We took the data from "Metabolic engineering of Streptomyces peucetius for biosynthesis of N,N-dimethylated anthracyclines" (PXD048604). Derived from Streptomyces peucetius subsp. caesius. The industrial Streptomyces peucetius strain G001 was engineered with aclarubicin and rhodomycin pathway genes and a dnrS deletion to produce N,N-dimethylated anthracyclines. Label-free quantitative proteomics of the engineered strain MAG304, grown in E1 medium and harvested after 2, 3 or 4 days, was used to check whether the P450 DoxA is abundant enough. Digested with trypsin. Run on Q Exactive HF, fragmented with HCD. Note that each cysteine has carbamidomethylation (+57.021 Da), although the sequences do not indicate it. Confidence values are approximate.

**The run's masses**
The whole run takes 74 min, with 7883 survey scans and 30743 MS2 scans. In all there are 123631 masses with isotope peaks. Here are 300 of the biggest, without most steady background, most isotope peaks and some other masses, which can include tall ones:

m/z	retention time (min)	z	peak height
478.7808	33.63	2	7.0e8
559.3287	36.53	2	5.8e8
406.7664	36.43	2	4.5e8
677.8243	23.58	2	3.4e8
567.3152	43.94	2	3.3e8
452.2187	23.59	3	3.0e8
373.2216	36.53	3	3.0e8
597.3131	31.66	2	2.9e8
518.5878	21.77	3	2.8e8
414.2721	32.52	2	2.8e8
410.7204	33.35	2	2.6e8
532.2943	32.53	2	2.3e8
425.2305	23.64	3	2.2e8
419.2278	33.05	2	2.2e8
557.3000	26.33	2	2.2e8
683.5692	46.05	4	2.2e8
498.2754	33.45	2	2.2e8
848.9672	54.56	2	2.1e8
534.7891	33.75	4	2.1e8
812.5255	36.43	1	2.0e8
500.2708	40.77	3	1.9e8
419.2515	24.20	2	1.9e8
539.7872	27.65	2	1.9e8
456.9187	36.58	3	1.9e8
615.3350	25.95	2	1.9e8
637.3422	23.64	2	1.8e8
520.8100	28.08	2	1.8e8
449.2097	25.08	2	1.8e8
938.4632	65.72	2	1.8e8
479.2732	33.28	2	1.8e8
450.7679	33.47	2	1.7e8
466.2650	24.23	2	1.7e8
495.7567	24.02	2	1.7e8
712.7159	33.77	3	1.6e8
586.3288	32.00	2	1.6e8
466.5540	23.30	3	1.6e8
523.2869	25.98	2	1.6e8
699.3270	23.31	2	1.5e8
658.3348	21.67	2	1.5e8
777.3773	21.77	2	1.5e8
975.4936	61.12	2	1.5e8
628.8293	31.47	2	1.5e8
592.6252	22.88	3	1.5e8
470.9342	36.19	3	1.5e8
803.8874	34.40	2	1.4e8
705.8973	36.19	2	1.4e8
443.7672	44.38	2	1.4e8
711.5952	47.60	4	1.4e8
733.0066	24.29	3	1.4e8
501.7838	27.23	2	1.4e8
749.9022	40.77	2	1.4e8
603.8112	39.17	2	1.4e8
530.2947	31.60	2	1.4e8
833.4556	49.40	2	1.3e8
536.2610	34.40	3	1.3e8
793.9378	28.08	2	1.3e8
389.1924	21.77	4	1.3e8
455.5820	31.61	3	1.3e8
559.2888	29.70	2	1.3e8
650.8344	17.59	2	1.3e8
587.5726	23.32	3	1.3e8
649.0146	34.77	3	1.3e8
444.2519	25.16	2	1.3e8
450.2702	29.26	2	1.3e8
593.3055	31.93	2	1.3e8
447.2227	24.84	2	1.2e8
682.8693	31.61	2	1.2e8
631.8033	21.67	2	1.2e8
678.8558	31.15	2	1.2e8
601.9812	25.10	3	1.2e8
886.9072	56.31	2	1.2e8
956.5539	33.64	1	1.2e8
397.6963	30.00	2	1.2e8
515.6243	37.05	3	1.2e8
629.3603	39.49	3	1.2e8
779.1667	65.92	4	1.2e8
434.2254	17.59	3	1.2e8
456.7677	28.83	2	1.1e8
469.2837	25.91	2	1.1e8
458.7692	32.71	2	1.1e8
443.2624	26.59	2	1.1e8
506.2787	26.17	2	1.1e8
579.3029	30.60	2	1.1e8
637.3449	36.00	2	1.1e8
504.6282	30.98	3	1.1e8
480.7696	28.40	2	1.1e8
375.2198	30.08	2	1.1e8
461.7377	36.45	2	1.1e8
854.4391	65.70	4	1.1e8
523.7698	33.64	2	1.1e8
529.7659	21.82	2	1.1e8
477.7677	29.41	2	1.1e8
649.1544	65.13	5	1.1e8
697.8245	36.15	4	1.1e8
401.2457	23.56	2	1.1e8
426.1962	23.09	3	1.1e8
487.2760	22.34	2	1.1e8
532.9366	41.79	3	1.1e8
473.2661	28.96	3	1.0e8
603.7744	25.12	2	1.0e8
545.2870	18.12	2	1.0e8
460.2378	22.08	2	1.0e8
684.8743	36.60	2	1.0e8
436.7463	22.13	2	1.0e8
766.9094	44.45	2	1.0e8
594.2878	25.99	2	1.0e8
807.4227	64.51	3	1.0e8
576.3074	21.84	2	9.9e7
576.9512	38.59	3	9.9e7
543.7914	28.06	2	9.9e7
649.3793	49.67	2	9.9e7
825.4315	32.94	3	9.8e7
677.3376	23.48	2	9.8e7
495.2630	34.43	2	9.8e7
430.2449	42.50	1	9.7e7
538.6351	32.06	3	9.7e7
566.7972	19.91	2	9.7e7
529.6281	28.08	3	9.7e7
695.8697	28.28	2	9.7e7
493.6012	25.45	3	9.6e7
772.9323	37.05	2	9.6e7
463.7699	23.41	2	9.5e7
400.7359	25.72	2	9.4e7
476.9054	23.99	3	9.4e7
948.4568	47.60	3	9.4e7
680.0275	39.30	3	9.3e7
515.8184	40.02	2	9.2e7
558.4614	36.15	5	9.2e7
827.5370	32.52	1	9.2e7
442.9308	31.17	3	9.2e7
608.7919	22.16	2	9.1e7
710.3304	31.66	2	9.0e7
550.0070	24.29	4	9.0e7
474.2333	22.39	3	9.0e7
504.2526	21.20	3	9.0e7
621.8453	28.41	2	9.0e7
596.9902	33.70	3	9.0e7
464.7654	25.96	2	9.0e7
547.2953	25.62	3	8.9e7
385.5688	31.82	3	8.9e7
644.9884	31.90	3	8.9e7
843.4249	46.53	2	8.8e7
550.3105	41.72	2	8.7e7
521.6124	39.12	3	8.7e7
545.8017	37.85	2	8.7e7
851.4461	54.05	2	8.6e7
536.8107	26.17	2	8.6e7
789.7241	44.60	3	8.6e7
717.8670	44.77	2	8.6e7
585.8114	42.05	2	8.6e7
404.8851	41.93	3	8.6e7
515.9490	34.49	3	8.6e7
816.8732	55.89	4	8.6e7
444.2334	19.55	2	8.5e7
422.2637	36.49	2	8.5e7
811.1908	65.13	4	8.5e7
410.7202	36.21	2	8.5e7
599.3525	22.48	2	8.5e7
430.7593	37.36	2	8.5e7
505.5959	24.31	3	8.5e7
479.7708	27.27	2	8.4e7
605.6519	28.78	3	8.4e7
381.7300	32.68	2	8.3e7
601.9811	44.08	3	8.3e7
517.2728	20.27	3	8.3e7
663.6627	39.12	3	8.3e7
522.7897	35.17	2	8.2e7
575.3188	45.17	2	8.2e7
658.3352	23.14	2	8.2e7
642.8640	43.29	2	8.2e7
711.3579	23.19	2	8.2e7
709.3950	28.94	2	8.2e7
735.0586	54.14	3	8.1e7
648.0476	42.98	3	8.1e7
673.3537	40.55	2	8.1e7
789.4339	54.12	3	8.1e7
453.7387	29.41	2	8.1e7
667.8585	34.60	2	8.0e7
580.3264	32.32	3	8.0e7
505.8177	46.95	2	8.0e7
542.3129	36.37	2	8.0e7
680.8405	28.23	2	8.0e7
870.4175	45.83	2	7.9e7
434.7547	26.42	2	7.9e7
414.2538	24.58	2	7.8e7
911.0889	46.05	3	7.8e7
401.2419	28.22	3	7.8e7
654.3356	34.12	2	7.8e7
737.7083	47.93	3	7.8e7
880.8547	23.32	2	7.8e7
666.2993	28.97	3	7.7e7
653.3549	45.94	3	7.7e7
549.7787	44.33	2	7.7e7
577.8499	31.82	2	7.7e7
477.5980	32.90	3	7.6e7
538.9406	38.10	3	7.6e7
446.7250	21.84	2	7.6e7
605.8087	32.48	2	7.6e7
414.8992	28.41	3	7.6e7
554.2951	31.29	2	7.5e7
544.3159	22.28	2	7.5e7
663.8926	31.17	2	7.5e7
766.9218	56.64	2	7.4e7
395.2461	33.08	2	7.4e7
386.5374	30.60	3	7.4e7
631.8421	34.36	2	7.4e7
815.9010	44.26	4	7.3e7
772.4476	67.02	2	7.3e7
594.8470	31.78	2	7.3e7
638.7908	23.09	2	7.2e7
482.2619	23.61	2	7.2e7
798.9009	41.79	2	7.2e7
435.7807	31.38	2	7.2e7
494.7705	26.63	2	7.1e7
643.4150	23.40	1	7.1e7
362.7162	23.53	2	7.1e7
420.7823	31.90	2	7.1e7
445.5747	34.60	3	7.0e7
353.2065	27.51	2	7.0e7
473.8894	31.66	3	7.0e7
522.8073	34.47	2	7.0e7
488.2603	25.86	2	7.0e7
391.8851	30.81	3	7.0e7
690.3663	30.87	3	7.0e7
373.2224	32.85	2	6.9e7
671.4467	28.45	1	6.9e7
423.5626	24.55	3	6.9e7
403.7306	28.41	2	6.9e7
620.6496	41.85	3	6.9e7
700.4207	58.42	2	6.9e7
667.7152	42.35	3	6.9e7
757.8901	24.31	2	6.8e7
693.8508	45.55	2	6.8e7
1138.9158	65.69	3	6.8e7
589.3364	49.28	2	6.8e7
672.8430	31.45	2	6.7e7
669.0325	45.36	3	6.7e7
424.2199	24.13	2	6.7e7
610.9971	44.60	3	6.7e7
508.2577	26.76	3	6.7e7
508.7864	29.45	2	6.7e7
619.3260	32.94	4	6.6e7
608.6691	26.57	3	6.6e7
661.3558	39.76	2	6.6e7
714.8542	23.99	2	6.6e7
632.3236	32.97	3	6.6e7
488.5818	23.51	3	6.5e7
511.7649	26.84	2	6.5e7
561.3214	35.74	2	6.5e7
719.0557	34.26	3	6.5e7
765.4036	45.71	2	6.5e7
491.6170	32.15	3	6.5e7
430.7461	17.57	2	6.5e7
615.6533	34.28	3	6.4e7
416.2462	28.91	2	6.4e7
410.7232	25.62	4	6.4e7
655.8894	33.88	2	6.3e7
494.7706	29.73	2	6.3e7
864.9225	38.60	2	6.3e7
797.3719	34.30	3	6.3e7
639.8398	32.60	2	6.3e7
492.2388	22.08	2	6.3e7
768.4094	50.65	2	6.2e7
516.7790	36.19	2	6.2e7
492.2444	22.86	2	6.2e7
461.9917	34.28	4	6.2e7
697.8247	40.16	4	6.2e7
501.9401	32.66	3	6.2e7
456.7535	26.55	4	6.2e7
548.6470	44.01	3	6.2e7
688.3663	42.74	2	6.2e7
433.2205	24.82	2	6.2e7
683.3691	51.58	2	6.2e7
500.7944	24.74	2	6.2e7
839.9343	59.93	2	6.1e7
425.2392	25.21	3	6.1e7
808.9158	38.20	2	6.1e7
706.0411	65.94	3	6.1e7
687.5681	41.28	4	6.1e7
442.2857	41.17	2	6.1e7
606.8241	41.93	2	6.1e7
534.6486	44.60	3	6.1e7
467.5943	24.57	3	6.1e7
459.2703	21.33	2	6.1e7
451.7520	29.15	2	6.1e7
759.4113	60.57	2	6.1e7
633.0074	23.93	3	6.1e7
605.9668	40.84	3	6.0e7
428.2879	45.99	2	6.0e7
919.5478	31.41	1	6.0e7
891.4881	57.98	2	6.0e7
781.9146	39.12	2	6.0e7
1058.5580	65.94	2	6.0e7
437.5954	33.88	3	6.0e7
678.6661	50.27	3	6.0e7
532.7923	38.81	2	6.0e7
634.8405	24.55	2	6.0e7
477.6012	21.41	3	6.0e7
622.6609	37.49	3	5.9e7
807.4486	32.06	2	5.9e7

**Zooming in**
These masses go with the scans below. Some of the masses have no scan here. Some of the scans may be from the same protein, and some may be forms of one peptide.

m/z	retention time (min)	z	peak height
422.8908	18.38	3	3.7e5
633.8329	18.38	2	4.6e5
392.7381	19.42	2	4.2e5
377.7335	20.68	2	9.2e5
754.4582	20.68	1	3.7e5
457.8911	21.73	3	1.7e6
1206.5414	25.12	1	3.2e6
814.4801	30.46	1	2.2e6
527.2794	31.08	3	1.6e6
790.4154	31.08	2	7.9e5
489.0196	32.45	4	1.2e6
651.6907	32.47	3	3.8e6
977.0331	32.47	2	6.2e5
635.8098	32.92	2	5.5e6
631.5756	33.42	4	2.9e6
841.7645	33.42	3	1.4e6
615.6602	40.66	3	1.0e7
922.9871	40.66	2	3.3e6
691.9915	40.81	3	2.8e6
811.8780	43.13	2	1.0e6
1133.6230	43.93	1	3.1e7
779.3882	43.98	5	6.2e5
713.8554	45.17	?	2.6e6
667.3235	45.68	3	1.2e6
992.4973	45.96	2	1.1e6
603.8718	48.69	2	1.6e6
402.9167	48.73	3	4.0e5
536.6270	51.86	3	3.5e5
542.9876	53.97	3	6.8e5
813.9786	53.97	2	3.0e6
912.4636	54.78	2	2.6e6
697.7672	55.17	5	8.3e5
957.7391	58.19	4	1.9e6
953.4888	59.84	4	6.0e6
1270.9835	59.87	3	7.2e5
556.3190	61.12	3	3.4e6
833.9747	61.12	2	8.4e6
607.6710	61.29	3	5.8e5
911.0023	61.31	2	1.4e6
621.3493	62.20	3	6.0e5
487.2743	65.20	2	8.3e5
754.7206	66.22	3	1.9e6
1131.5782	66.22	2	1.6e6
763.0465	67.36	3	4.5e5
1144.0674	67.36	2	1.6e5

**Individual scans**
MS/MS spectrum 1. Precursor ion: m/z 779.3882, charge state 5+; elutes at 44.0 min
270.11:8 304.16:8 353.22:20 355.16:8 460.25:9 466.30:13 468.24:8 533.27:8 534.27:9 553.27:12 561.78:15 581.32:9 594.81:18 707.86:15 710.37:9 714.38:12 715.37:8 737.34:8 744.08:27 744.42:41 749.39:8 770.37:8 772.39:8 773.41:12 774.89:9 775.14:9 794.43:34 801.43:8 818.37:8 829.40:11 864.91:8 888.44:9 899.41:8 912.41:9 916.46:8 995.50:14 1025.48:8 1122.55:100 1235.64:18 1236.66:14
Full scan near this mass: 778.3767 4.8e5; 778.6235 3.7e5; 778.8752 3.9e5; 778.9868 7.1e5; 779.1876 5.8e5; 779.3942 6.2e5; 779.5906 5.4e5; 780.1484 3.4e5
Best hit: KKPPEAHQGGTGPEQDATASAEDPAALLPHDAIEGVER with an M+3 precursor (strong, 90%)
Assignments: 304.16 is y2, 353.22 is PAAL internal, 355.16 is PEQ internal, 460.25 is y4, 466.30 is PAALL internal, 534.27 is PHDAI internal, 553.27 is b16(3+), 561.78 is y10(2+), 594.81 is b12(2+), 707.86 is b14(2+), 773.41 is y7, 794.43 is y15(2+), 829.40 is b16(2+), 864.91 is b17(2+), 888.44 is y8, 916.46 is y17(2+), 995.50 is y19(2+), 1122.55 is y10, 1235.64 is y11

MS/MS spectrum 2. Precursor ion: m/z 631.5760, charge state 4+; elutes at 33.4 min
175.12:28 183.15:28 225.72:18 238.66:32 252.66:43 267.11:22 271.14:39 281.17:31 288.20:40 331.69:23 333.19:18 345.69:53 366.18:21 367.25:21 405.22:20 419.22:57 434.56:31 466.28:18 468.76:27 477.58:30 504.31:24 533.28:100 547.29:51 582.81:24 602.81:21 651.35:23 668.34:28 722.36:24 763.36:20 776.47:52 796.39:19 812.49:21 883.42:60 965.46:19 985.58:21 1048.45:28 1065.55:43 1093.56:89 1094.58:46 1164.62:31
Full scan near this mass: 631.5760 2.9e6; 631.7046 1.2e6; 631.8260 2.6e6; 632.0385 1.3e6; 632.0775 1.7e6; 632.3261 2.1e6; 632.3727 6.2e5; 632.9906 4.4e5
Best hit: RLPHGEFVEVHEPLSQSDRYK (very strong, 99%)
Assignments: 175.12 is b3-H2O(2+), 252.66 is b4(2+), 267.11 is HE internal, 281.17 is b5(2+), 345.69 is b6(2+), 366.18 is EVH internal, 367.25 is b3, 405.22 is LPHG internal, 419.22 is b7(2+), 434.56 is b11(3+), 466.28 is y3, 468.76 is b8(2+), 477.58 is b12(3+), 504.31 is b4, 533.28 is b9(2+), 547.29 is y9(2+), 582.81 is b10(2+), 602.81 is y10-H2O(2+), 651.35 is b11(2+), 668.34 is y5, 796.39 is y6, 883.42 is y7, 1065.55 is b9, 1093.56 is y9, 1164.62 is b10

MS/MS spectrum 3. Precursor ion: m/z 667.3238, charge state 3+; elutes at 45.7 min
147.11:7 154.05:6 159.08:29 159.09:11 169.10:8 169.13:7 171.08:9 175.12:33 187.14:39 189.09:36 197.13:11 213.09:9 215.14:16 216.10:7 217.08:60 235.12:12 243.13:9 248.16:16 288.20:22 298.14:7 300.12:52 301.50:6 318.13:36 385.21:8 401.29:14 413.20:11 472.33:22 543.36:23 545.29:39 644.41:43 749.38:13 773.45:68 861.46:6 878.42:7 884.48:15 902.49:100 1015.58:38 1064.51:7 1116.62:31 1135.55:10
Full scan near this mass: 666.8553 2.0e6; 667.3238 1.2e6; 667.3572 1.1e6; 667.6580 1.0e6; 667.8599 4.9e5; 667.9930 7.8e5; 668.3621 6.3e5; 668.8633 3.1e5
Best hit: no peptide assigned
Some peaks fit a peptide that may have been co-isolated: SETLEETAALIR, 2+, precursor 666.86. Ions: 175.12 is y1, 217.08 is b2, 288.20 is y2, 318.13 is b3, 401.29 is y3, 472.33 is y4, 543.36 is y5, 644.41 is y6, 773.45 is y7, 902.49 is y8, 1015.58 is y9, 1116.62 is y10

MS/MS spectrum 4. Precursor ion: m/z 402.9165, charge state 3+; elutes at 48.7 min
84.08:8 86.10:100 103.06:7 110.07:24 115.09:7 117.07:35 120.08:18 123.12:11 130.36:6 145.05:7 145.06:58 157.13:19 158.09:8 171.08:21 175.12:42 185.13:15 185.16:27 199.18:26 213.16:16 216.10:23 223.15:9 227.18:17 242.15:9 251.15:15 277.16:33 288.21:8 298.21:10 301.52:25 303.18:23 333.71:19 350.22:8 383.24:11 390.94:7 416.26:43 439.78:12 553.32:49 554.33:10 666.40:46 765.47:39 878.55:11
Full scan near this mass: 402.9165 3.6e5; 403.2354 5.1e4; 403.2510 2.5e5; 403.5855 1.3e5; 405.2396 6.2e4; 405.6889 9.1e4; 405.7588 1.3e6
Best hit: SGALLVLHLGAR (very strong, 99%)
Assignments: 86.10 is imm. L/I, 110.07 is imm. H, 117.07 is a2, 145.06 is b2, 157.13 is AL-CO internal, 158.09 is y1-NH3, 175.12 is y1, 185.13 is AL internal, 185.16 is LV-CO internal, 199.18 is LL-CO internal, 213.16 is LV internal, 216.10 is b3, 223.15 is LH-CO internal, 227.18 is LL internal, 242.15 is GAL internal, 251.15 is LH internal, 277.16 is y5(2+), 298.21 is ALL internal, 303.18 is y3, 333.71 is y6(2+), 383.24 is y7(2+), 416.26 is y4, 439.78 is y8(2+), 553.32 is y5, 666.40 is y6, 765.47 is y7, 878.55 is y8

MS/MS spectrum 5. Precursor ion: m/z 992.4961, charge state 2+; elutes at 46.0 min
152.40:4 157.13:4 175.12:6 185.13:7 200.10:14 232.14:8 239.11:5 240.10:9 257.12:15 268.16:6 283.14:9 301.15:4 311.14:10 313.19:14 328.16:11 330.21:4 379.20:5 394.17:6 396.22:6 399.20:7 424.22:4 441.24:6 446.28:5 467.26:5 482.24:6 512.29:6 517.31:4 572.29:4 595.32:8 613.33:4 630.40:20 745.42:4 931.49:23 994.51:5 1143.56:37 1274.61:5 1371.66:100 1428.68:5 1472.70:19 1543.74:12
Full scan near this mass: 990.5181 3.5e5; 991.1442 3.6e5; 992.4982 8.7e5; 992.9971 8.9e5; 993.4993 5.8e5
Best hit: IAQQATPMPDGEDLATLGR (very strong, 99%)
Assignments: 157.13 is a2, 175.12 is y1, 185.13 is b2, 200.10 is AQ internal, 232.14 is y2, 257.12 is QQ internal, 283.14 is QAT-H2O internal, 301.15 is QAT internal, 313.19 is b3, 328.16 is AQQ internal, 399.20 is AQQA internal, 424.22 is b4-NH3, 441.24 is b4, 446.28 is y4, 512.29 is b5, 517.31 is y5, 572.29 is y11(2+), 595.32 is b6-H2O, 613.33 is b6, 630.40 is y6, 745.42 is y7, 931.49 is y9, 1143.56 is y11, 1274.61 is y12, 1371.66 is y13, 1472.70 is y14, 1543.74 is y15

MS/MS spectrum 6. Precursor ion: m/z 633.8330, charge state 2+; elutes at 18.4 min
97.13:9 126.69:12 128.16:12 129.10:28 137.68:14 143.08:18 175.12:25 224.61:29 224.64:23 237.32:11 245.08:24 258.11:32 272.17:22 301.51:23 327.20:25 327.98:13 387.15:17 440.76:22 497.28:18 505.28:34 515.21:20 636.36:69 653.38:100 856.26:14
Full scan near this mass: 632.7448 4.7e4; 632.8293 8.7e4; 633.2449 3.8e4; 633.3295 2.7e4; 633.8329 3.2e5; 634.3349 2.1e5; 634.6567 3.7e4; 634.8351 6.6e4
Best hit: AADEQVPAGRPR (very strong, 99%)
Assignments: 143.08 is b2, 175.12 is y1, 245.08 is DE internal, 258.11 is b3, 272.17 is y2, 327.20 is y6(2+), 387.15 is b4, 440.76 is y8(2+), 505.28 is y9(2+), 515.21 is b5, 636.36 is y6-NH3, 653.38 is y6

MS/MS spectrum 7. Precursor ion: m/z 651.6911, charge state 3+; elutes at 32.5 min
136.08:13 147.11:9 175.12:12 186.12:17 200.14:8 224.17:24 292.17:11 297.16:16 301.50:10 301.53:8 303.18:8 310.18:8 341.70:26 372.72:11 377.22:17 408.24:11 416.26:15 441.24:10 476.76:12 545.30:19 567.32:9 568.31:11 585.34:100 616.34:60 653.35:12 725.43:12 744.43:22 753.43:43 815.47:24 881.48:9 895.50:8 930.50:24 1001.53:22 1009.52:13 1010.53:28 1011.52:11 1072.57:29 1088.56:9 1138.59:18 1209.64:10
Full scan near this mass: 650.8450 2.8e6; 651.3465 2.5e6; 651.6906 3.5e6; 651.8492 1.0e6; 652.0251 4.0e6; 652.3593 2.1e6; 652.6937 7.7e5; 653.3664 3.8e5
Best hit: RVLTDPAQAADAKAELAGR (very strong, 99%)
Assignments: 175.12 is y1, 200.14 is AK internal, 297.16 is PAQ internal, 303.18 is y3, 341.70 is b6(2+), 372.72 is y7(2+), 377.22 is b7(2+), 408.24 is y8(2+), 416.26 is y4, 441.24 is b8(2+), 476.76 is b9(2+), 545.30 is y5, 567.32 is b5-H2O, 568.31 is b5-NH3, 585.34 is b5, 616.34 is y6, 725.43 is a7, 744.43 is y7, 753.43 is b7, 815.47 is y8, 881.48 is b8, 930.50 is y9, 1001.53 is y10, 1072.57 is y11, 1138.59 is b11, 1209.64 is b12

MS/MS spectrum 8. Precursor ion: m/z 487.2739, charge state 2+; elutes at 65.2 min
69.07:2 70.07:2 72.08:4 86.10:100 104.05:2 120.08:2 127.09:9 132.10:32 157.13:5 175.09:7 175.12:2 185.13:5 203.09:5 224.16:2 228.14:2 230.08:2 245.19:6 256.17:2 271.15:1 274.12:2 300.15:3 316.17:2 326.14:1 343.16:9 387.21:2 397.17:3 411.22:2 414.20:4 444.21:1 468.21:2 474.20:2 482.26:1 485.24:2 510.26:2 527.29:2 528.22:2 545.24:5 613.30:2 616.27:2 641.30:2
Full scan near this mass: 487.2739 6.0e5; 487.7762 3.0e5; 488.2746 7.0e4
Best hit: no confident match

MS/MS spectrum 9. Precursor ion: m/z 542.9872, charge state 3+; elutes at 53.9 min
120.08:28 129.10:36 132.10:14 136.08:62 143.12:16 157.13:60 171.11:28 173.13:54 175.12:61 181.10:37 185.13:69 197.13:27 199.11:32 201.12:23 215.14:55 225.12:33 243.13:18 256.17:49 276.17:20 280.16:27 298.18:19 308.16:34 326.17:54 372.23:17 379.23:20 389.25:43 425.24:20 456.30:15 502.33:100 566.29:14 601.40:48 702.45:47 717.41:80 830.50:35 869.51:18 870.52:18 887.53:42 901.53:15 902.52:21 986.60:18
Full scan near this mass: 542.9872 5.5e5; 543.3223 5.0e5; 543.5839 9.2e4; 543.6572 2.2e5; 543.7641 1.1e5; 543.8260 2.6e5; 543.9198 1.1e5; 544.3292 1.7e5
Best hit: ELTVPTVGQTVILTR (very strong, 99%)
Assignments: 171.11 is PT-CO internal, 173.13 is TV-CO internal, 175.12 is y1, 181.10 is PT-H2O internal, 197.13 is VP internal, 199.11 is PT internal, 201.12 is TV internal, 215.14 is a2, 225.12 is b2-H2O, 243.13 is b2, 276.17 is y2, 280.16 is TVP-H2O internal, 298.18 is TVP internal, 326.17 is b3-H2O, 372.23 is y3-NH3, 389.25 is y3, 425.24 is b4-H2O, 502.33 is y4, 601.40 is y5, 702.45 is y6, 869.51 is y8-H2O, 870.52 is y8-H2O 13C, 887.53 is y8, 986.60 is y9

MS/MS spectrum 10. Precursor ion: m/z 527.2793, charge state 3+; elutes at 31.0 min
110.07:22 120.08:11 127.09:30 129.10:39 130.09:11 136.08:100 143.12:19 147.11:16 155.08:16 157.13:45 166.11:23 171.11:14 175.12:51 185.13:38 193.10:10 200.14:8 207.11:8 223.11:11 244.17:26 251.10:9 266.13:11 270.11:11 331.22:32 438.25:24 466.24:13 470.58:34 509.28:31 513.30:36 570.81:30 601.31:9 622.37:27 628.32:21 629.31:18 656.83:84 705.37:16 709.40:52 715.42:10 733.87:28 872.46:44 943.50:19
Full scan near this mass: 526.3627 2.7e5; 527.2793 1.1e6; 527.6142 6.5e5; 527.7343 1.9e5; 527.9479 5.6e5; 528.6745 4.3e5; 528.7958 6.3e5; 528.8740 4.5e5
Best hit: LGPGDDAAVVAAPDRR (very strong, 99%)
Assignments: 143.12 is a2, 166.11 is y2(2+), 171.11 is b2, 175.12 is y1, 270.11 is PGD internal, 331.22 is y2, 470.58 is y14(3+), 513.30 is y10(2+), 570.81 is y11(2+), 628.32 is y12(2+), 656.83 is y13(2+), 705.37 is y14(2+), 733.87 is y15(2+)

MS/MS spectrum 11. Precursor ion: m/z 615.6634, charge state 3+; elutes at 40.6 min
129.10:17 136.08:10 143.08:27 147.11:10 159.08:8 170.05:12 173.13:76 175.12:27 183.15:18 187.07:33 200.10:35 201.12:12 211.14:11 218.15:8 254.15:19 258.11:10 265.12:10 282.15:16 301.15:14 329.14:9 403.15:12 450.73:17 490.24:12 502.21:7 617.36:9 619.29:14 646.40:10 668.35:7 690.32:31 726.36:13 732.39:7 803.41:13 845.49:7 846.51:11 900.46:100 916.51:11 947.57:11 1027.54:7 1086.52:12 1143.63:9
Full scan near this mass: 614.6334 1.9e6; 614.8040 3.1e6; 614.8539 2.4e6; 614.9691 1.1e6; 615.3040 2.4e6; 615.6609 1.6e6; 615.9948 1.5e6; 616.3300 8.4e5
Best hit: TVDTGEVVQAIDKDQVK (strong, 90%)
Assignments: 129.10 is y1-H2O, 147.11 is y1, 173.13 is a2, 201.12 is b2, 403.15 is DTGE internal, 617.36 is y5, 732.39 is y6, 916.51 is y8, 1027.54 is y9-NH3, 1143.63 is y10

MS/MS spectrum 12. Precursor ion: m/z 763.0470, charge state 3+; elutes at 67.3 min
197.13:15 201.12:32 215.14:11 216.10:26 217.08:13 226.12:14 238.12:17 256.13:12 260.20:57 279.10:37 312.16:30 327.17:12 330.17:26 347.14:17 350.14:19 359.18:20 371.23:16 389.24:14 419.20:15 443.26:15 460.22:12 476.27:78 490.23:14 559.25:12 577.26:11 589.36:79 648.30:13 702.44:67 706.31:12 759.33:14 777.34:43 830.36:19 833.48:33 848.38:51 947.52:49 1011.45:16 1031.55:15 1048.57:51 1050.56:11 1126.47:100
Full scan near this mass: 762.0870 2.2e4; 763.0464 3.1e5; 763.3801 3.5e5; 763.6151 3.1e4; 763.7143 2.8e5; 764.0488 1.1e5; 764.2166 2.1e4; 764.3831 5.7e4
Best hit: APGTYSAEAYDITNMIISEIK (very strong, 98%)
Assignments: 197.13 is IT-H2O internal, 201.12 is IS internal, 215.14 is IT internal, 216.10 is TN internal, 217.08 is SE internal, 226.12 is b3, 238.12 is PGT-H2O internal, 256.13 is PGT internal, 260.20 is y2, 279.10 is YD internal, 312.16 is DIT-H2O internal, 327.17 is b4, 330.17 is DIT internal, 347.14 is TNM internal, 350.14 is AYD internal, 359.18 is NMI internal, 371.23 is y3-H2O, 389.24 is y3, 419.20 is PGTY internal, 460.22 is ITNM internal, 476.27 is y4, 490.23 is b5, 559.25 is b6-H2O, 577.26 is b6, 589.36 is y5, 648.30 is b7, 702.44 is y6, 759.33 is b8-H2O, 777.34 is b8, 830.36 is b9-H2O, 833.48 is y7, 848.38 is b9, 947.52 is y8, 1011.45 is b10, 1031.55 is y9-NH3, 1048.57 is y9, 1126.47 is b11

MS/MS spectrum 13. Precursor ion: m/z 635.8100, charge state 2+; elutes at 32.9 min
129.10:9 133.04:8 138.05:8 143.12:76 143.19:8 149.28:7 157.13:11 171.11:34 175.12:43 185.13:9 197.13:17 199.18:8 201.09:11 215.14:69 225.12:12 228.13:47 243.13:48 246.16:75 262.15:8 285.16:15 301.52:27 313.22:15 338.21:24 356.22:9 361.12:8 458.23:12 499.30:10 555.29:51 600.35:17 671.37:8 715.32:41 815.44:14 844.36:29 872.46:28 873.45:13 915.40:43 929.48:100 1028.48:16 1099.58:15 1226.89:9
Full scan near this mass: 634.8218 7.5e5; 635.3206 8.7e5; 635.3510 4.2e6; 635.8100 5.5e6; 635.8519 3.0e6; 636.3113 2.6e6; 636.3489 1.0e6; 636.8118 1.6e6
Best hit: ELLAECPPDAR (very strong, 99%)
Assignments: 133.04 is imm. C(cam), 157.13 is LA-CO internal, 175.12 is y1, 185.13 is LA internal, 201.09 is AE internal, 215.14 is a2, 225.12 is b2-H2O, 243.13 is b2, 246.16 is y2, 338.21 is b3-H2O, 356.22 is b3, 361.12 is AEC internal, 458.23 is y4, 555.29 is y5, 715.32 is y6, 844.36 is y7, 915.40 is y8, 1028.48 is y9
Probable co-eluting peptide: GIGIGGGSATGPVAR, 2+, precursor 635.35. Ions: 171.11 is b2, 228.13 is b3, 499.30 is y5, 600.35 is y6, 815.44 is y9, 872.46 is y10, 929.48 is y11, 1099.58 is y13

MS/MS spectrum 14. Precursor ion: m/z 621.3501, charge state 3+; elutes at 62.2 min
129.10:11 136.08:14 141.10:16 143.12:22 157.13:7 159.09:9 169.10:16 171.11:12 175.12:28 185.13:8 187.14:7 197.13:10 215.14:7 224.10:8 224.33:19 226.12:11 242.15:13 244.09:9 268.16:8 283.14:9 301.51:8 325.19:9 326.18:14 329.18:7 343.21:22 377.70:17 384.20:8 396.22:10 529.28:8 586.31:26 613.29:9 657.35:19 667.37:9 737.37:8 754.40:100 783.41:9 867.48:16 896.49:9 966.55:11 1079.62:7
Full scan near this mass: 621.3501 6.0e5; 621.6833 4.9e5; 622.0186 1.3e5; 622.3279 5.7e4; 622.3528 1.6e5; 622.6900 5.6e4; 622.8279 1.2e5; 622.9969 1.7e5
Best hit: GLVDAGAQALVIPAGWPAR (very strong, 99%)
Assignments: 141.10 is PA-CO internal, 143.12 is a2, 157.13 is AL-CO internal, 159.09 is imm. W, 169.10 is PA internal, 171.11 is b2, 175.12 is y1, 185.13 is AL internal, 226.12 is PAG internal, 244.09 is DAG internal, 326.18 is y3-NH3, 343.21 is y3, 377.70 is y7(2+), 529.28 is y4, 586.31 is y5, 657.35 is y6, 737.37 is y7-NH3, 754.40 is y7, 783.41 is b9, 867.48 is y8, 896.49 is b10, 966.55 is y9, 1079.62 is y10

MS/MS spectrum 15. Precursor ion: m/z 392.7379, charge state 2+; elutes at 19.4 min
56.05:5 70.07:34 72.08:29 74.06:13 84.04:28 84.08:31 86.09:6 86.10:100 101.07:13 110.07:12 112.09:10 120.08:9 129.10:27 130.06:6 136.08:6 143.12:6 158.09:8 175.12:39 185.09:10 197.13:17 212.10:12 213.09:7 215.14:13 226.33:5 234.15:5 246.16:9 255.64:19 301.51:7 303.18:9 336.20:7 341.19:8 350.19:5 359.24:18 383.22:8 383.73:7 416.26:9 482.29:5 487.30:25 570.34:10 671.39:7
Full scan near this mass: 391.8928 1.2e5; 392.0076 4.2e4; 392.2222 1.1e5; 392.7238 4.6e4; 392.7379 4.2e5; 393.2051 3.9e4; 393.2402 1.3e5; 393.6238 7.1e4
Best hit: LTPAVQR (weak, 60%)
Assignments: 70.07 is imm. P, 72.08 is imm. V, 74.06 is imm. T, 84.04 is imm. Q-NH3, 86.10 is imm. L/I, 101.07 is imm. Q, 112.09 is imm. R-NH3, 158.09 is y1-NH3, 175.12 is y1, 197.13 is b2-H2O, 215.14 is b2, 303.18 is y2, 336.20 is y6(2+), 383.73 is precursor-H2O(2+), 570.34 is y5, 671.39 is y6

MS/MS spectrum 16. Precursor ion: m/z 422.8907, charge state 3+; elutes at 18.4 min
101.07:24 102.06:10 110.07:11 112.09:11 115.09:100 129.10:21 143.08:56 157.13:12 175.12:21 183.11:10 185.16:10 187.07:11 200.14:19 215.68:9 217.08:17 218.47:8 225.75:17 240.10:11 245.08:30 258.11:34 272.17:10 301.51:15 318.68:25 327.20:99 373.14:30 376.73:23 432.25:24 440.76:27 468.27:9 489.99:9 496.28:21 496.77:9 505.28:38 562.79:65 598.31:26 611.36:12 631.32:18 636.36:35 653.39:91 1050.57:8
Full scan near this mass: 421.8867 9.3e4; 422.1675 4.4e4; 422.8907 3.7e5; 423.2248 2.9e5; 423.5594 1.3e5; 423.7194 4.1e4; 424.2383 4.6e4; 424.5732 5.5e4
The same neutral mass as scan 6, in a different charge state and at about the same time. Shared peaks include scan 6's b2, b3, y1, y2, y6, y6(2+), y8(2+) and y9(2+).
Best hit: AADEQVPAGRPR (very strong, 99%)
Assignments: 101.07 is imm. Q, 102.06 is imm. E, 112.09 is imm. R-NH3, 115.09 is a2, 143.08 is b2, 175.12 is y1, 187.07 is AD internal, 217.08 is DE-CO internal, 240.10 is b3-H2O, 245.08 is DE internal, 258.11 is b3, 272.17 is y2, 318.68 is y6-NH3(2+), 327.20 is y6(2+), 373.14 is DEQ internal, 376.73 is y7(2+), 432.25 is y8-NH3(2+), 440.76 is y8(2+), 468.27 is y4-NH3, 496.28 is y9-H2O(2+), 505.28 is y9(2+), 562.79 is y10(2+), 598.31 is y11(2+), 636.36 is y6-NH3, 653.39 is y6

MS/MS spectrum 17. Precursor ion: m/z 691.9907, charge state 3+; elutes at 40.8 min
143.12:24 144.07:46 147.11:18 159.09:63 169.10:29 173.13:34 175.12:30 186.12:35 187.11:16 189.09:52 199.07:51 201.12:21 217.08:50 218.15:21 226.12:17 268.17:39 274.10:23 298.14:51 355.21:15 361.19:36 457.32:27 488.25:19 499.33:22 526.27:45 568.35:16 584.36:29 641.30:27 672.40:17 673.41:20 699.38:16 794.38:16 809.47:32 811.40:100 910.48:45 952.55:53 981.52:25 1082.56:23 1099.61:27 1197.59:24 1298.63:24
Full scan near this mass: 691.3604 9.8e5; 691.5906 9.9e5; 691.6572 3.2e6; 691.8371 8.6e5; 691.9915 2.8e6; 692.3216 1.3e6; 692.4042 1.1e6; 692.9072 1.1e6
Best hit: DTVSGEWTDTAVGLDGNHAK with an M+1 precursor (very strong, 99%)
Assignments: 147.11 is y1, 159.09 is imm. W, 169.10 is VS-H2O internal, 187.11 is VS internal, 189.09 is a2, 199.07 is b2-H2O, 201.12 is y2-NH3, 217.08 is b2, 218.15 is y2, 274.10 is SGE internal, 298.14 is b3-H2O, 355.21 is y3, 526.27 is y5, 641.30 is y6, 794.38 is y8-NH3, 811.40 is y8, 910.48 is y9, 981.52 is y10, 1082.56 is y11, 1197.59 is y12, 1298.63 is y13

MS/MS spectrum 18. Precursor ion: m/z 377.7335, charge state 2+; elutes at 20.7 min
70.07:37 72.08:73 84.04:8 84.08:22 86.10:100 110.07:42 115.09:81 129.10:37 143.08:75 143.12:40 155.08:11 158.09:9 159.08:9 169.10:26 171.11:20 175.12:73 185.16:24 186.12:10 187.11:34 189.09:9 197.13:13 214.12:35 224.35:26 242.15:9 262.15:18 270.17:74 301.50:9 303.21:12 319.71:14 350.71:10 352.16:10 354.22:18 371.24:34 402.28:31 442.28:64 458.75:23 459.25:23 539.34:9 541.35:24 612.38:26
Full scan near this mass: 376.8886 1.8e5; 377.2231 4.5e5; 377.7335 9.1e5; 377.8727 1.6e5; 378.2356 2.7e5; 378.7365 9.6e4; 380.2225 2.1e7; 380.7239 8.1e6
Best hit: AAAVPGLR (strong, 95%)
Assignments: 70.07 is imm. P, 72.08 is imm. V, 86.10 is imm. L/I, 115.09 is a2, 143.08 is b2, 143.12 is AV-CO internal, 155.08 is PG internal, 158.09 is y1-NH3, 171.11 is AV internal, 175.12 is y1, 186.12 is a3, 197.13 is VP internal, 214.12 is b3, 242.15 is AAV internal, 442.28 is y4, 541.35 is y5, 612.38 is y6

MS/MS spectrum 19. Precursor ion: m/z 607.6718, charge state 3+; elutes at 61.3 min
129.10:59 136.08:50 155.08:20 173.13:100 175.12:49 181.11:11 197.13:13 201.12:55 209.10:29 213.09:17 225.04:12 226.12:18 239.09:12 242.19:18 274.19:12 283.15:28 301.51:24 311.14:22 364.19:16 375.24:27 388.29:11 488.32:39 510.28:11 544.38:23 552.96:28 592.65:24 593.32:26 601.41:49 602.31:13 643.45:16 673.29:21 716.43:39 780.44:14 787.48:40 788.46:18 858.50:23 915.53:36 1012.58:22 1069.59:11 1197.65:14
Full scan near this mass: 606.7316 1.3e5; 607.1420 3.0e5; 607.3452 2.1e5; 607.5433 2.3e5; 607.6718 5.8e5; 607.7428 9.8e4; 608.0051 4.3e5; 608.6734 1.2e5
Best hit: TVYFIGAGPGAADLITVR (very strong, 99%)
Assignments: 136.08 is imm. Y, 155.08 is GP internal, 173.13 is a2, 175.12 is y1, 201.12 is b2, 226.12 is AGP internal, 274.19 is y2, 283.15 is YF-CO internal, 311.14 is YF internal, 364.19 is b3, 375.24 is y3, 488.32 is y4, 601.41 is y5, 716.43 is y6, 787.48 is y7, 858.50 is y8, 915.53 is y9, 1012.58 is y10, 1069.59 is y11, 1197.65 is y13

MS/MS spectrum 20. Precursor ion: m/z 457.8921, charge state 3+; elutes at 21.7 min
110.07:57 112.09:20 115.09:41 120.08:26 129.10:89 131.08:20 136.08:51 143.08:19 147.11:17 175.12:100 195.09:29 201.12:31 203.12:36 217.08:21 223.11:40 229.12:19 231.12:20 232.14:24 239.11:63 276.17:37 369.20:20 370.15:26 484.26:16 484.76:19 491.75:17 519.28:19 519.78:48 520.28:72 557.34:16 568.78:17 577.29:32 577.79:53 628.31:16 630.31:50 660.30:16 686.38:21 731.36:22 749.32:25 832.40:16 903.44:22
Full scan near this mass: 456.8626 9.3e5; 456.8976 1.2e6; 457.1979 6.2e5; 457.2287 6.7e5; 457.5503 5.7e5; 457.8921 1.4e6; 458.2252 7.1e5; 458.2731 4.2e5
Best hit: THMVATTGGFHGR (very strong, 99%)
Assignments: 110.07 is imm. H, 112.09 is imm. R-NH3, 120.08 is imm. F, 175.12 is y1, 232.14 is y2, 239.11 is b2, 369.20 is y3, 370.15 is b3, 630.31 is y6, 731.36 is y7, 832.40 is y8, 903.44 is y9

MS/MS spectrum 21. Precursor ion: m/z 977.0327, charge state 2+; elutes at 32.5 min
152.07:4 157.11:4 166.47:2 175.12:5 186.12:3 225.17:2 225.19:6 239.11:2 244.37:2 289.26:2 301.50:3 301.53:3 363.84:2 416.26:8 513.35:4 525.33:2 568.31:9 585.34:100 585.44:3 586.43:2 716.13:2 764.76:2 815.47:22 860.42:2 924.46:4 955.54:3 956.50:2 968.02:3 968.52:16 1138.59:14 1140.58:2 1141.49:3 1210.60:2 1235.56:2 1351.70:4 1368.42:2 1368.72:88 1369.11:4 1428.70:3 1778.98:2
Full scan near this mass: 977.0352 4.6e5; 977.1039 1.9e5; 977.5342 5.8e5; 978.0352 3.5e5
The same neutral mass as scan 7, at another charge and at about the same time. Recurring here: that scan's b5, b11, y1, y4 and y8.
Best hit: RVLTDPAQAADAKAELAGR (weak, 60%)
Assignments: 157.11 is y1-H2O, 175.12 is y1, 416.26 is y4, 568.31 is b5-NH3, 585.34 is b5, 815.47 is y8, 968.02 is precursor-H2O(2+), 968.52 is precursor-NH3(2+), 1138.59 is b11, 1351.70 is y14-NH3, 1368.72 is y14

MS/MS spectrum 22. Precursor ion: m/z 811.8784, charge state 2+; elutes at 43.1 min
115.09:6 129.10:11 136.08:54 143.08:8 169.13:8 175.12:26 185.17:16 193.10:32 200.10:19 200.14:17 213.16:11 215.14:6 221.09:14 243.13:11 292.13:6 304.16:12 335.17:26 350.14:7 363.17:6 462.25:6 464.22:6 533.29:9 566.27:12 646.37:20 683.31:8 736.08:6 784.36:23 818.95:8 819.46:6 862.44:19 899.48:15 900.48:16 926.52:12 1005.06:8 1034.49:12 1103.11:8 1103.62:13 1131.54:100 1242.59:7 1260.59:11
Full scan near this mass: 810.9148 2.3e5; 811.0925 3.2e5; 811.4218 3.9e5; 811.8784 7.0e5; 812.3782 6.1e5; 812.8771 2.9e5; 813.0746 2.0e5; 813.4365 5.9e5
Best hit: AAGYEPGDTDLAWTR (very strong, 99%)
Assignments: 115.09 is a2, 136.08 is imm. Y, 143.08 is b2, 175.12 is y1, 193.10 is GY-CO internal, 200.10 is b3, 221.09 is GY internal, 292.13 is AGY internal, 335.17 is a4, 350.14 is GYE internal, 363.17 is b4, 462.25 is y3, 533.29 is y4, 566.27 is y10(2+), 646.37 is y5, 862.44 is y7, 1034.49 is y9, 1131.54 is y10, 1242.59 is y11-H2O, 1260.59 is y11

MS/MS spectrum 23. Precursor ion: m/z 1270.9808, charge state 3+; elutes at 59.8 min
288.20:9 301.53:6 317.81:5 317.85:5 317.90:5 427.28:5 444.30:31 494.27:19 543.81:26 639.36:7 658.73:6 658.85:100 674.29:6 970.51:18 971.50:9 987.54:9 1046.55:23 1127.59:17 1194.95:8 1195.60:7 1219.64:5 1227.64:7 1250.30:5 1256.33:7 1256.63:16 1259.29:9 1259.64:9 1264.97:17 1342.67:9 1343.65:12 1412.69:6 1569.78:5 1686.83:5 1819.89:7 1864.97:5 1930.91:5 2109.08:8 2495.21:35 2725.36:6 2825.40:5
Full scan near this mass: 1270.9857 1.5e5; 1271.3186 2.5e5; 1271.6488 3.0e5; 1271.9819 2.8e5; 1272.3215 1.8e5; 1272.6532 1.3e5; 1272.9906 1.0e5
Best hit: MPTAGTDALLRPGAQATVIGWGNTDTEVPSFPDRLR (strong, 90%)
Assignments: 288.20 is y2, 427.28 is y3-NH3, 444.30 is y3, 494.27 is y8(2+), 543.81 is y9(2+), 639.36 is y5-NH3, 658.85 is y11(2+), 674.29 is b7, 970.51 is y8-NH3, 971.50 is b10, 987.54 is y8, 1127.59 is b11, 1194.95 is y34(3+), 1256.63 is y23-H2O(2+), 1264.97 is precursor-H2O(3+), 1342.67 is y25(2+), 1412.69 is b28(2+), 1569.78 is b31-NH3(2+), 1686.83 is y15-NH3, 1864.97 is b19, 2495.21 is b25, 2725.36 is b27

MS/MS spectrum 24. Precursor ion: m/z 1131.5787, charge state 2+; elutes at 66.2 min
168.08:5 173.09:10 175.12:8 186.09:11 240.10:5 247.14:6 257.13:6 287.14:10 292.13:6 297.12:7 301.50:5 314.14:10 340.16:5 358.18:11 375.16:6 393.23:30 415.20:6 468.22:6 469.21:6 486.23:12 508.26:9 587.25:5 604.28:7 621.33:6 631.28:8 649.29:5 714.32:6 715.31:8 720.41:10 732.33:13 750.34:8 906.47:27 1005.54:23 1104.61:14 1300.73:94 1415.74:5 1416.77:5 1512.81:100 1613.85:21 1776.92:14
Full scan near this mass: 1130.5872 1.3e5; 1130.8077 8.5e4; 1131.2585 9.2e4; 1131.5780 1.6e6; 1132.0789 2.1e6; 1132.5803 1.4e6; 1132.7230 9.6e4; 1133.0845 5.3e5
Best hit: ATGQQYTPDPVVVGEVLDAFR (very strong, 99%)
Assignments: 173.09 is b2, 175.12 is y1, 186.09 is GQ internal, 257.13 is QQ internal, 287.14 is TGQ internal, 292.13 is QY internal, 314.14 is GQQ internal, 340.16 is b4-H2O, 358.18 is b4, 393.23 is y3, 415.20 is TGQQ internal, 468.22 is b5-H2O, 469.21 is b5-NH3, 486.23 is b5, 508.26 is y4, 621.33 is y5, 631.28 is b6-H2O, 649.29 is b6, 720.41 is y6, 732.33 is b7-H2O, 750.34 is b7, 906.47 is y8, 1005.54 is y9, 1104.61 is y10, 1300.73 is y12, 1415.74 is y13, 1512.81 is y14, 1613.85 is y15, 1776.92 is y16

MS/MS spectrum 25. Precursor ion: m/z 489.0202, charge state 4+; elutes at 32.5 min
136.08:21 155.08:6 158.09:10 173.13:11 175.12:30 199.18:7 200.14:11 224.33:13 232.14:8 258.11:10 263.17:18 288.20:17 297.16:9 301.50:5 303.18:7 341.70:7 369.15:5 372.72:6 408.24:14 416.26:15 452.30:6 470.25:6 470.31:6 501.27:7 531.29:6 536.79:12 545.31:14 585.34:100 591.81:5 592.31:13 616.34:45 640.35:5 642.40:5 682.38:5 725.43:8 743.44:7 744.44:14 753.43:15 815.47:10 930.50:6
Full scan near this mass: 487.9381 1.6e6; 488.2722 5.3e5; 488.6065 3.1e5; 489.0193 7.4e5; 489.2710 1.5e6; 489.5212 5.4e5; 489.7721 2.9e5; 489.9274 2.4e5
The same neutral mass as scan 7, at another charge and at about the same time. Recurring here: that scan's y4, y5, y6, y7, y7(2+), y8, y8(2+) and y9.
Best hit: RVLTDPAQAADAKAELAGR (very strong, 99%)
Assignments: 158.09 is y1-NH3, 175.12 is y1, 200.14 is AK internal, 232.14 is y2, 258.11 is AAD internal, 297.16 is PAQ internal, 303.18 is y3, 341.70 is b6(2+), 372.72 is y7(2+), 408.24 is y8(2+), 416.26 is y4, 452.30 is b4-H2O, 470.31 is b4, 501.27 is y10(2+), 536.79 is y11(2+), 545.31 is y5, 585.34 is b5, 591.81 is y12-H2O(2+), 592.31 is y12-NH3(2+), 616.34 is y6, 682.38 is b6, 725.43 is a7, 744.44 is y7, 753.43 is b7, 815.47 is y8, 930.50 is y9

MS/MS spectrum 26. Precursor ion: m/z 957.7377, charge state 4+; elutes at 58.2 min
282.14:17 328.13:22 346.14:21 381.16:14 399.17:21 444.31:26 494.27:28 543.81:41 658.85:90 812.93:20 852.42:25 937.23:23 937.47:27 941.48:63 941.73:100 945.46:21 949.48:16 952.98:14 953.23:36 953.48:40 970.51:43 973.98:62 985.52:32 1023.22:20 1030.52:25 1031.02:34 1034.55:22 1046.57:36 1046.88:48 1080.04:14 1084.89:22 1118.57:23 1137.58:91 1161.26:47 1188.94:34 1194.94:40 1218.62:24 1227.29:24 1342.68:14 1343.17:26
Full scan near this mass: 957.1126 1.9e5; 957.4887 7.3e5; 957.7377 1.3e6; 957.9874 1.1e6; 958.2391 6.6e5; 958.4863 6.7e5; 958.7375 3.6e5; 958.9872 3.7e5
Best hit: M[+15.9949]PTAGTDALLRPGAQATVIGWGNTDTEVPSFPDRLR with an M+1 precursor (strong, 90%)
Assignments: 282.14 is b3-CH4SO, 328.13 is b3-H2O, 346.14 is b3, 399.17 is b4-H2O, 444.31 is y3, 494.27 is y8(2+), 543.81 is y9(2+), 658.85 is y11(2+), 852.42 is y15(2+), 941.48 is precursor-CH4SO(4+), 941.73 is precursor-CH4SO(4+) 13C, 945.46 is y16(2+), 952.98 is precursor-H2O(4+), 953.23 is precursor-NH3(4+), 953.48 is precursor-NH3(4+) 13C, 970.51 is y8-NH3, 973.98 is y17(2+), 1030.52 is y18(2+), 1031.02 is y18(2+) 13C, 1046.57 is y29(3+), 1080.04 is y19(2+), 1084.89 is y30(3+), 1118.57 is y31(3+), 1137.58 is y32(3+), 1161.26 is y33(3+), 1194.94 is y34(3+), 1227.29 is y35(3+), 1342.68 is y25(2+), 1343.17 is y25(2+) 13C

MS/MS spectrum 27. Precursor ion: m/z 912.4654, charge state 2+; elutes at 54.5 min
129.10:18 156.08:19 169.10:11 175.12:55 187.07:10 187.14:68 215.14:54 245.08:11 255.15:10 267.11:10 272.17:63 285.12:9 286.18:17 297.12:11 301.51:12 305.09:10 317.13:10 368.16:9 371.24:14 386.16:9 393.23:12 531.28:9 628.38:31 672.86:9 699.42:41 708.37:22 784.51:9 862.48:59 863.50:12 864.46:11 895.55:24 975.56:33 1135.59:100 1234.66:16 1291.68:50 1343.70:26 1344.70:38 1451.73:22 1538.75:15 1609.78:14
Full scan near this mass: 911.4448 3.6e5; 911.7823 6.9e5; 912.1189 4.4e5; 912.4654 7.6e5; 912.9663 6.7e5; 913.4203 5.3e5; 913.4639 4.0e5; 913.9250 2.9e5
Best hit: TLASCGVCLYAGSLVPR (very strong, 99%)
Assignments: 175.12 is y1, 187.14 is a2, 215.14 is b2, 255.15 is y2-NH3, 272.17 is y2, 286.18 is b3, 305.09 is SCG internal, 317.13 is CGV internal, 371.24 is y3, 628.38 is y6, 699.42 is y7, 862.48 is y8, 975.56 is y9, 1135.59 is y10, 1234.66 is y11, 1291.68 is y12, 1451.73 is y13, 1538.75 is y14, 1609.78 is y15

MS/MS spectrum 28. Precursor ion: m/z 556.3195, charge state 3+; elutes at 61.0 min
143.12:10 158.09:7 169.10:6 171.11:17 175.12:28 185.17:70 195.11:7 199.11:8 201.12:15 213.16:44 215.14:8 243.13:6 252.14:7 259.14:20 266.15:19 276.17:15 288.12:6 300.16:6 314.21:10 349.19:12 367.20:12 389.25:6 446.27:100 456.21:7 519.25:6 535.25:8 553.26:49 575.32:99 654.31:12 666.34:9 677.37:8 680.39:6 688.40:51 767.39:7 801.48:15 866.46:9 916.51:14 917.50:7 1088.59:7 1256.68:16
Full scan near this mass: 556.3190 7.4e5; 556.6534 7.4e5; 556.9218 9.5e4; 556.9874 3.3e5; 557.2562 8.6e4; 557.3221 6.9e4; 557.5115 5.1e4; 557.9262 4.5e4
Best hit: LVTPPATADLLEGITR (very strong, 99%)
Assignments: 143.12 is GI-CO internal, 158.09 is y1-NH3, 169.10 is PA internal, 171.11 is GI internal, 175.12 is y1, 185.17 is a2, 195.11 is PP internal, 199.11 is TP internal, 201.12 is VT internal, 213.16 is b2, 215.14 is IT internal, 243.13 is LE internal, 259.14 is y2-NH3, 266.15 is PPA internal, 276.17 is y2, 288.12 is TAD internal, 300.16 is ADL internal, 314.21 is b3, 367.20 is TPPA internal, 389.25 is y3, 446.27 is y4, 456.21 is PATAD internal, 553.26 is PPATAD internal, 575.32 is y5, 677.37 is y13(2+), 680.39 is b7, 688.40 is y6, 801.48 is y7, 866.46 is b9, 916.51 is y8, 1088.59 is y10, 1256.68 is y12

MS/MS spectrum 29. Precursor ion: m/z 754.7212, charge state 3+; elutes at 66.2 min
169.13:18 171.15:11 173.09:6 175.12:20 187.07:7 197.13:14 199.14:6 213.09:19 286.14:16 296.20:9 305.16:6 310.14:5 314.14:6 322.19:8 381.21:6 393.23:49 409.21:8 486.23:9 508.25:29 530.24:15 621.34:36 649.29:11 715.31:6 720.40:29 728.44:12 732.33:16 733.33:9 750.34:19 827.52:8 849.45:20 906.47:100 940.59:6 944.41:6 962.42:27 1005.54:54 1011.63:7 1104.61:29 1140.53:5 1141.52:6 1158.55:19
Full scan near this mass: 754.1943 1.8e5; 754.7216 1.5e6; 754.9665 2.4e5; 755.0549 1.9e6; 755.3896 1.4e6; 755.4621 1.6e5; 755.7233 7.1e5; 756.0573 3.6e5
Same neutral mass as scan 24, in a different charge state and at about the same time. Recurring here: that scan's y1, y3, y4, y5, y6, y8, y9 and y10.
Best hit: ATGQQYTPDPVVVGEVLDAFR (very strong, 99%)
Assignments: 169.13 is PV-CO internal, 171.15 is VV-CO internal, 173.09 is b2, 175.12 is y1, 187.07 is GE internal, 197.13 is PV internal, 199.14 is VV internal, 213.09 is PD internal, 286.14 is VGE internal, 296.20 is PVV internal, 305.16 is y2-NH3, 310.14 is PDP internal, 322.19 is y2, 393.23 is y3, 409.21 is PDPV internal, 486.23 is b5, 508.25 is y4, 621.34 is y5, 649.29 is b6, 720.40 is y6, 732.33 is b7-H2O, 750.34 is b7, 849.45 is y7, 906.47 is y8, 944.41 is b9-H2O, 962.42 is b9, 1005.54 is y9, 1104.61 is y10, 1140.53 is b11-H2O, 1141.52 is b11-NH3, 1158.55 is b11

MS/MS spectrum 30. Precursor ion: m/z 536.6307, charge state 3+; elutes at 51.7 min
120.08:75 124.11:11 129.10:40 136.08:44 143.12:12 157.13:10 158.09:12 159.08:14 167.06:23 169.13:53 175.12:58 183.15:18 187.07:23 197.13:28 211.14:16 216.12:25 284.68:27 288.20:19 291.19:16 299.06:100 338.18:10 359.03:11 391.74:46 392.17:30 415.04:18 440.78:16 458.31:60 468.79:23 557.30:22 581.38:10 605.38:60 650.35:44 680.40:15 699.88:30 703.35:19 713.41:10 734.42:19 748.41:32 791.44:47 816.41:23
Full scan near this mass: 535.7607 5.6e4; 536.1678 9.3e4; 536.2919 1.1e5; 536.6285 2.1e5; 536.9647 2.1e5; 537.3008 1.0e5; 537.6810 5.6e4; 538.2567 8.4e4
Best hit: MKGTVGELGEFGLIR with an M+1 precursor (very strong, 99%)
Assignments: 120.08 is imm. F, 158.09 is y1-NH3, 175.12 is y1, 288.20 is y2, 458.31 is y4, 605.38 is y5, 703.35 is b7, 734.42 is y6, 791.44 is y7

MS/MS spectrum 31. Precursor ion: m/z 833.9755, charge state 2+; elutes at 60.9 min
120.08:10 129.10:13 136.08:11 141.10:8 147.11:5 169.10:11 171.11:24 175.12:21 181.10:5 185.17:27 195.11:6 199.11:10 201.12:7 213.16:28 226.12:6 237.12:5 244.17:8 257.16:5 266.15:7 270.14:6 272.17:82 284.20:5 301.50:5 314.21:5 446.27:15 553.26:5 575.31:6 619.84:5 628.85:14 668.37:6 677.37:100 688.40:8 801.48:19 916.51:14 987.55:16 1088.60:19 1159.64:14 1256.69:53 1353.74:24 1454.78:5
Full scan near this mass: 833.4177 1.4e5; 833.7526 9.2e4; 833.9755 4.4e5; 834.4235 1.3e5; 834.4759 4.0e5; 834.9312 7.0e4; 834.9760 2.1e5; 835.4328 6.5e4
The same neutral mass as scan 28, at another charge and at about the same time. The peaks in common include that scan's y4, y5, y6, y7, y8, y10, y12 and y13(2+).
Best hit: LVTPPATADLLEGITR (very strong, 99%)
Assignments: 141.10 is PA-CO internal, 169.10 is PA internal, 171.11 is GI internal, 175.12 is y1, 181.10 is TP-H2O internal, 185.17 is a2, 195.11 is PP internal, 199.11 is TP internal, 201.12 is VT internal, 213.16 is b2, 266.15 is PPA internal, 270.14 is PAT internal, 314.21 is b3, 446.27 is y4, 553.26 is PPATAD internal, 575.31 is y5, 619.84 is y12-H2O(2+), 628.85 is y12(2+), 668.37 is y13-H2O(2+), 677.37 is y13(2+), 688.40 is y6, 801.48 is y7, 916.51 is y8, 987.55 is y9, 1088.60 is y10, 1159.64 is y11, 1256.69 is y12, 1353.74 is y13, 1454.78 is y14

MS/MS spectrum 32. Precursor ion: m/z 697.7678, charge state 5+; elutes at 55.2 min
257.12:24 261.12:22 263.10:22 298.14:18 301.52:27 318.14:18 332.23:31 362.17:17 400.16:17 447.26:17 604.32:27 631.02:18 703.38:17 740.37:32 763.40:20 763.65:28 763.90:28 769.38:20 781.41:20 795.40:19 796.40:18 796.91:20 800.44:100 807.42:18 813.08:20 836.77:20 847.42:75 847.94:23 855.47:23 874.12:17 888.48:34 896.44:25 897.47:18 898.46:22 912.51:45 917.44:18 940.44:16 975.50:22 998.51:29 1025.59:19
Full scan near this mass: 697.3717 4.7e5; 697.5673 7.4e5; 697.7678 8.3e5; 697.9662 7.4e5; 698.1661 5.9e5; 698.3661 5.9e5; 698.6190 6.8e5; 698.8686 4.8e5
Best hit: none found

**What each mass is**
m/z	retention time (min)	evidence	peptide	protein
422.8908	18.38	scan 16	AADEQVPAGRPR	-
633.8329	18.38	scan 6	AADEQVPAGRPR	-
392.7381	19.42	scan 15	LTPAVQR (uncertain)	-
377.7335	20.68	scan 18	AAAVPGLR	-
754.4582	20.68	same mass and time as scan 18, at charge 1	AAAVPGLR	-
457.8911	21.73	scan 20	THMVATTGGFHGR	-
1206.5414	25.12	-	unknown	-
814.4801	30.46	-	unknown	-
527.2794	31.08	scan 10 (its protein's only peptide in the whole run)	LGPGDDAAVVAAPDRR	thiL (rests on one peptide)
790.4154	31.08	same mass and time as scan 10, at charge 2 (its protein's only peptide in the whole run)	LGPGDDAAVVAAPDRR	thiL (rests on one peptide)
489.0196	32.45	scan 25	RVLTDPAQAADAKAELAGR	-
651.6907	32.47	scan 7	RVLTDPAQAADAKAELAGR	-
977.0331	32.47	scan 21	RVLTDPAQAADAKAELAGR (uncertain)	-
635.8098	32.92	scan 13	ELLAECPPDAR	cobM
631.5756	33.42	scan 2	RLPHGEFVEVHEPLSQSDRYK	-
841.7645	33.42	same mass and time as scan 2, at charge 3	RLPHGEFVEVHEPLSQSDRYK	-
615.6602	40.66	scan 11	TVDTGEVVQAIDKDQVK	-
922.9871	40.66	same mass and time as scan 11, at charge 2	TVDTGEVVQAIDKDQVK	-
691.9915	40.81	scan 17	DTVSGEWTDTAVGLDGNHAK with an M+1 precursor	-
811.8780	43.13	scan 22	AAGYEPGDTDLAWTR	opcA
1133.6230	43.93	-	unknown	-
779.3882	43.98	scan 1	KKPPEAHQGGTGPEQDATASAEDPAALLPHDAIEGVER with an M+3 precursor	-
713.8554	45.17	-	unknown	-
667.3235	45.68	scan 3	unknown	-
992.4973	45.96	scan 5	IAQQATPMPDGEDLATLGR	cobM
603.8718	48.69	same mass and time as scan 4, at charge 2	SGALLVLHLGAR	cobM
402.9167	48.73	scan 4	SGALLVLHLGAR	cobM
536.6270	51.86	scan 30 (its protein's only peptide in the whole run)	MKGTVGELGEFGLIR with an M+1 precursor	thiL (rests on one peptide)
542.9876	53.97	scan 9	ELTVPTVGQTVILTR	cobM
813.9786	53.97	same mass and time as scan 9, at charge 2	ELTVPTVGQTVILTR	cobM
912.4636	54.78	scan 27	TLASCGVCLYAGSLVPR	cobM
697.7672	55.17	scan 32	unknown	-
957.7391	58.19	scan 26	M[+15.9949]PTAGTDALLRPGAQATVIGWGNTDTEVPSFPDRLR with an M+1 precursor	-
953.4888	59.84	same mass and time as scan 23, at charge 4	MPTAGTDALLRPGAQATVIGWGNTDTEVPSFPDRLR	-
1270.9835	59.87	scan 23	MPTAGTDALLRPGAQATVIGWGNTDTEVPSFPDRLR	-
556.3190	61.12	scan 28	LVTPPATADLLEGITR	-
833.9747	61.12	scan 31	LVTPPATADLLEGITR	-
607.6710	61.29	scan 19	TVYFIGAGPGAADLITVR	cobM
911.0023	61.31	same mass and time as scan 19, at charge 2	TVYFIGAGPGAADLITVR	cobM
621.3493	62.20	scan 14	GLVDAGAQALVIPAGWPAR	-
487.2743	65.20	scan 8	unknown	-
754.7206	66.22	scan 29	ATGQQYTPDPVVVGEVLDAFR	-
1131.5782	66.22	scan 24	ATGQQYTPDPVVVGEVLDAFR	-
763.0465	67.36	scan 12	APGTYSAEAYDITNMIISEIK	-
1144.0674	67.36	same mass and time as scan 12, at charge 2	APGTYSAEAYDITNMIISEIK	-

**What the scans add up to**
- Scans 4, 5, 9, 13, 19 and 27: 6 peptides of Precorrin-4 C(11)-methyltransferase (cobM, A0ABY6I4G3). These scans cover residues 2-19, 23-50 and 123-168 of its 250 residues.
- Scans 10 and 30: 2 peptides of Thiamine-monophosphate kinase (thiL, A0ABY6ICA4). These scans cover residues 1-15 and 29-44 of its 323 residues.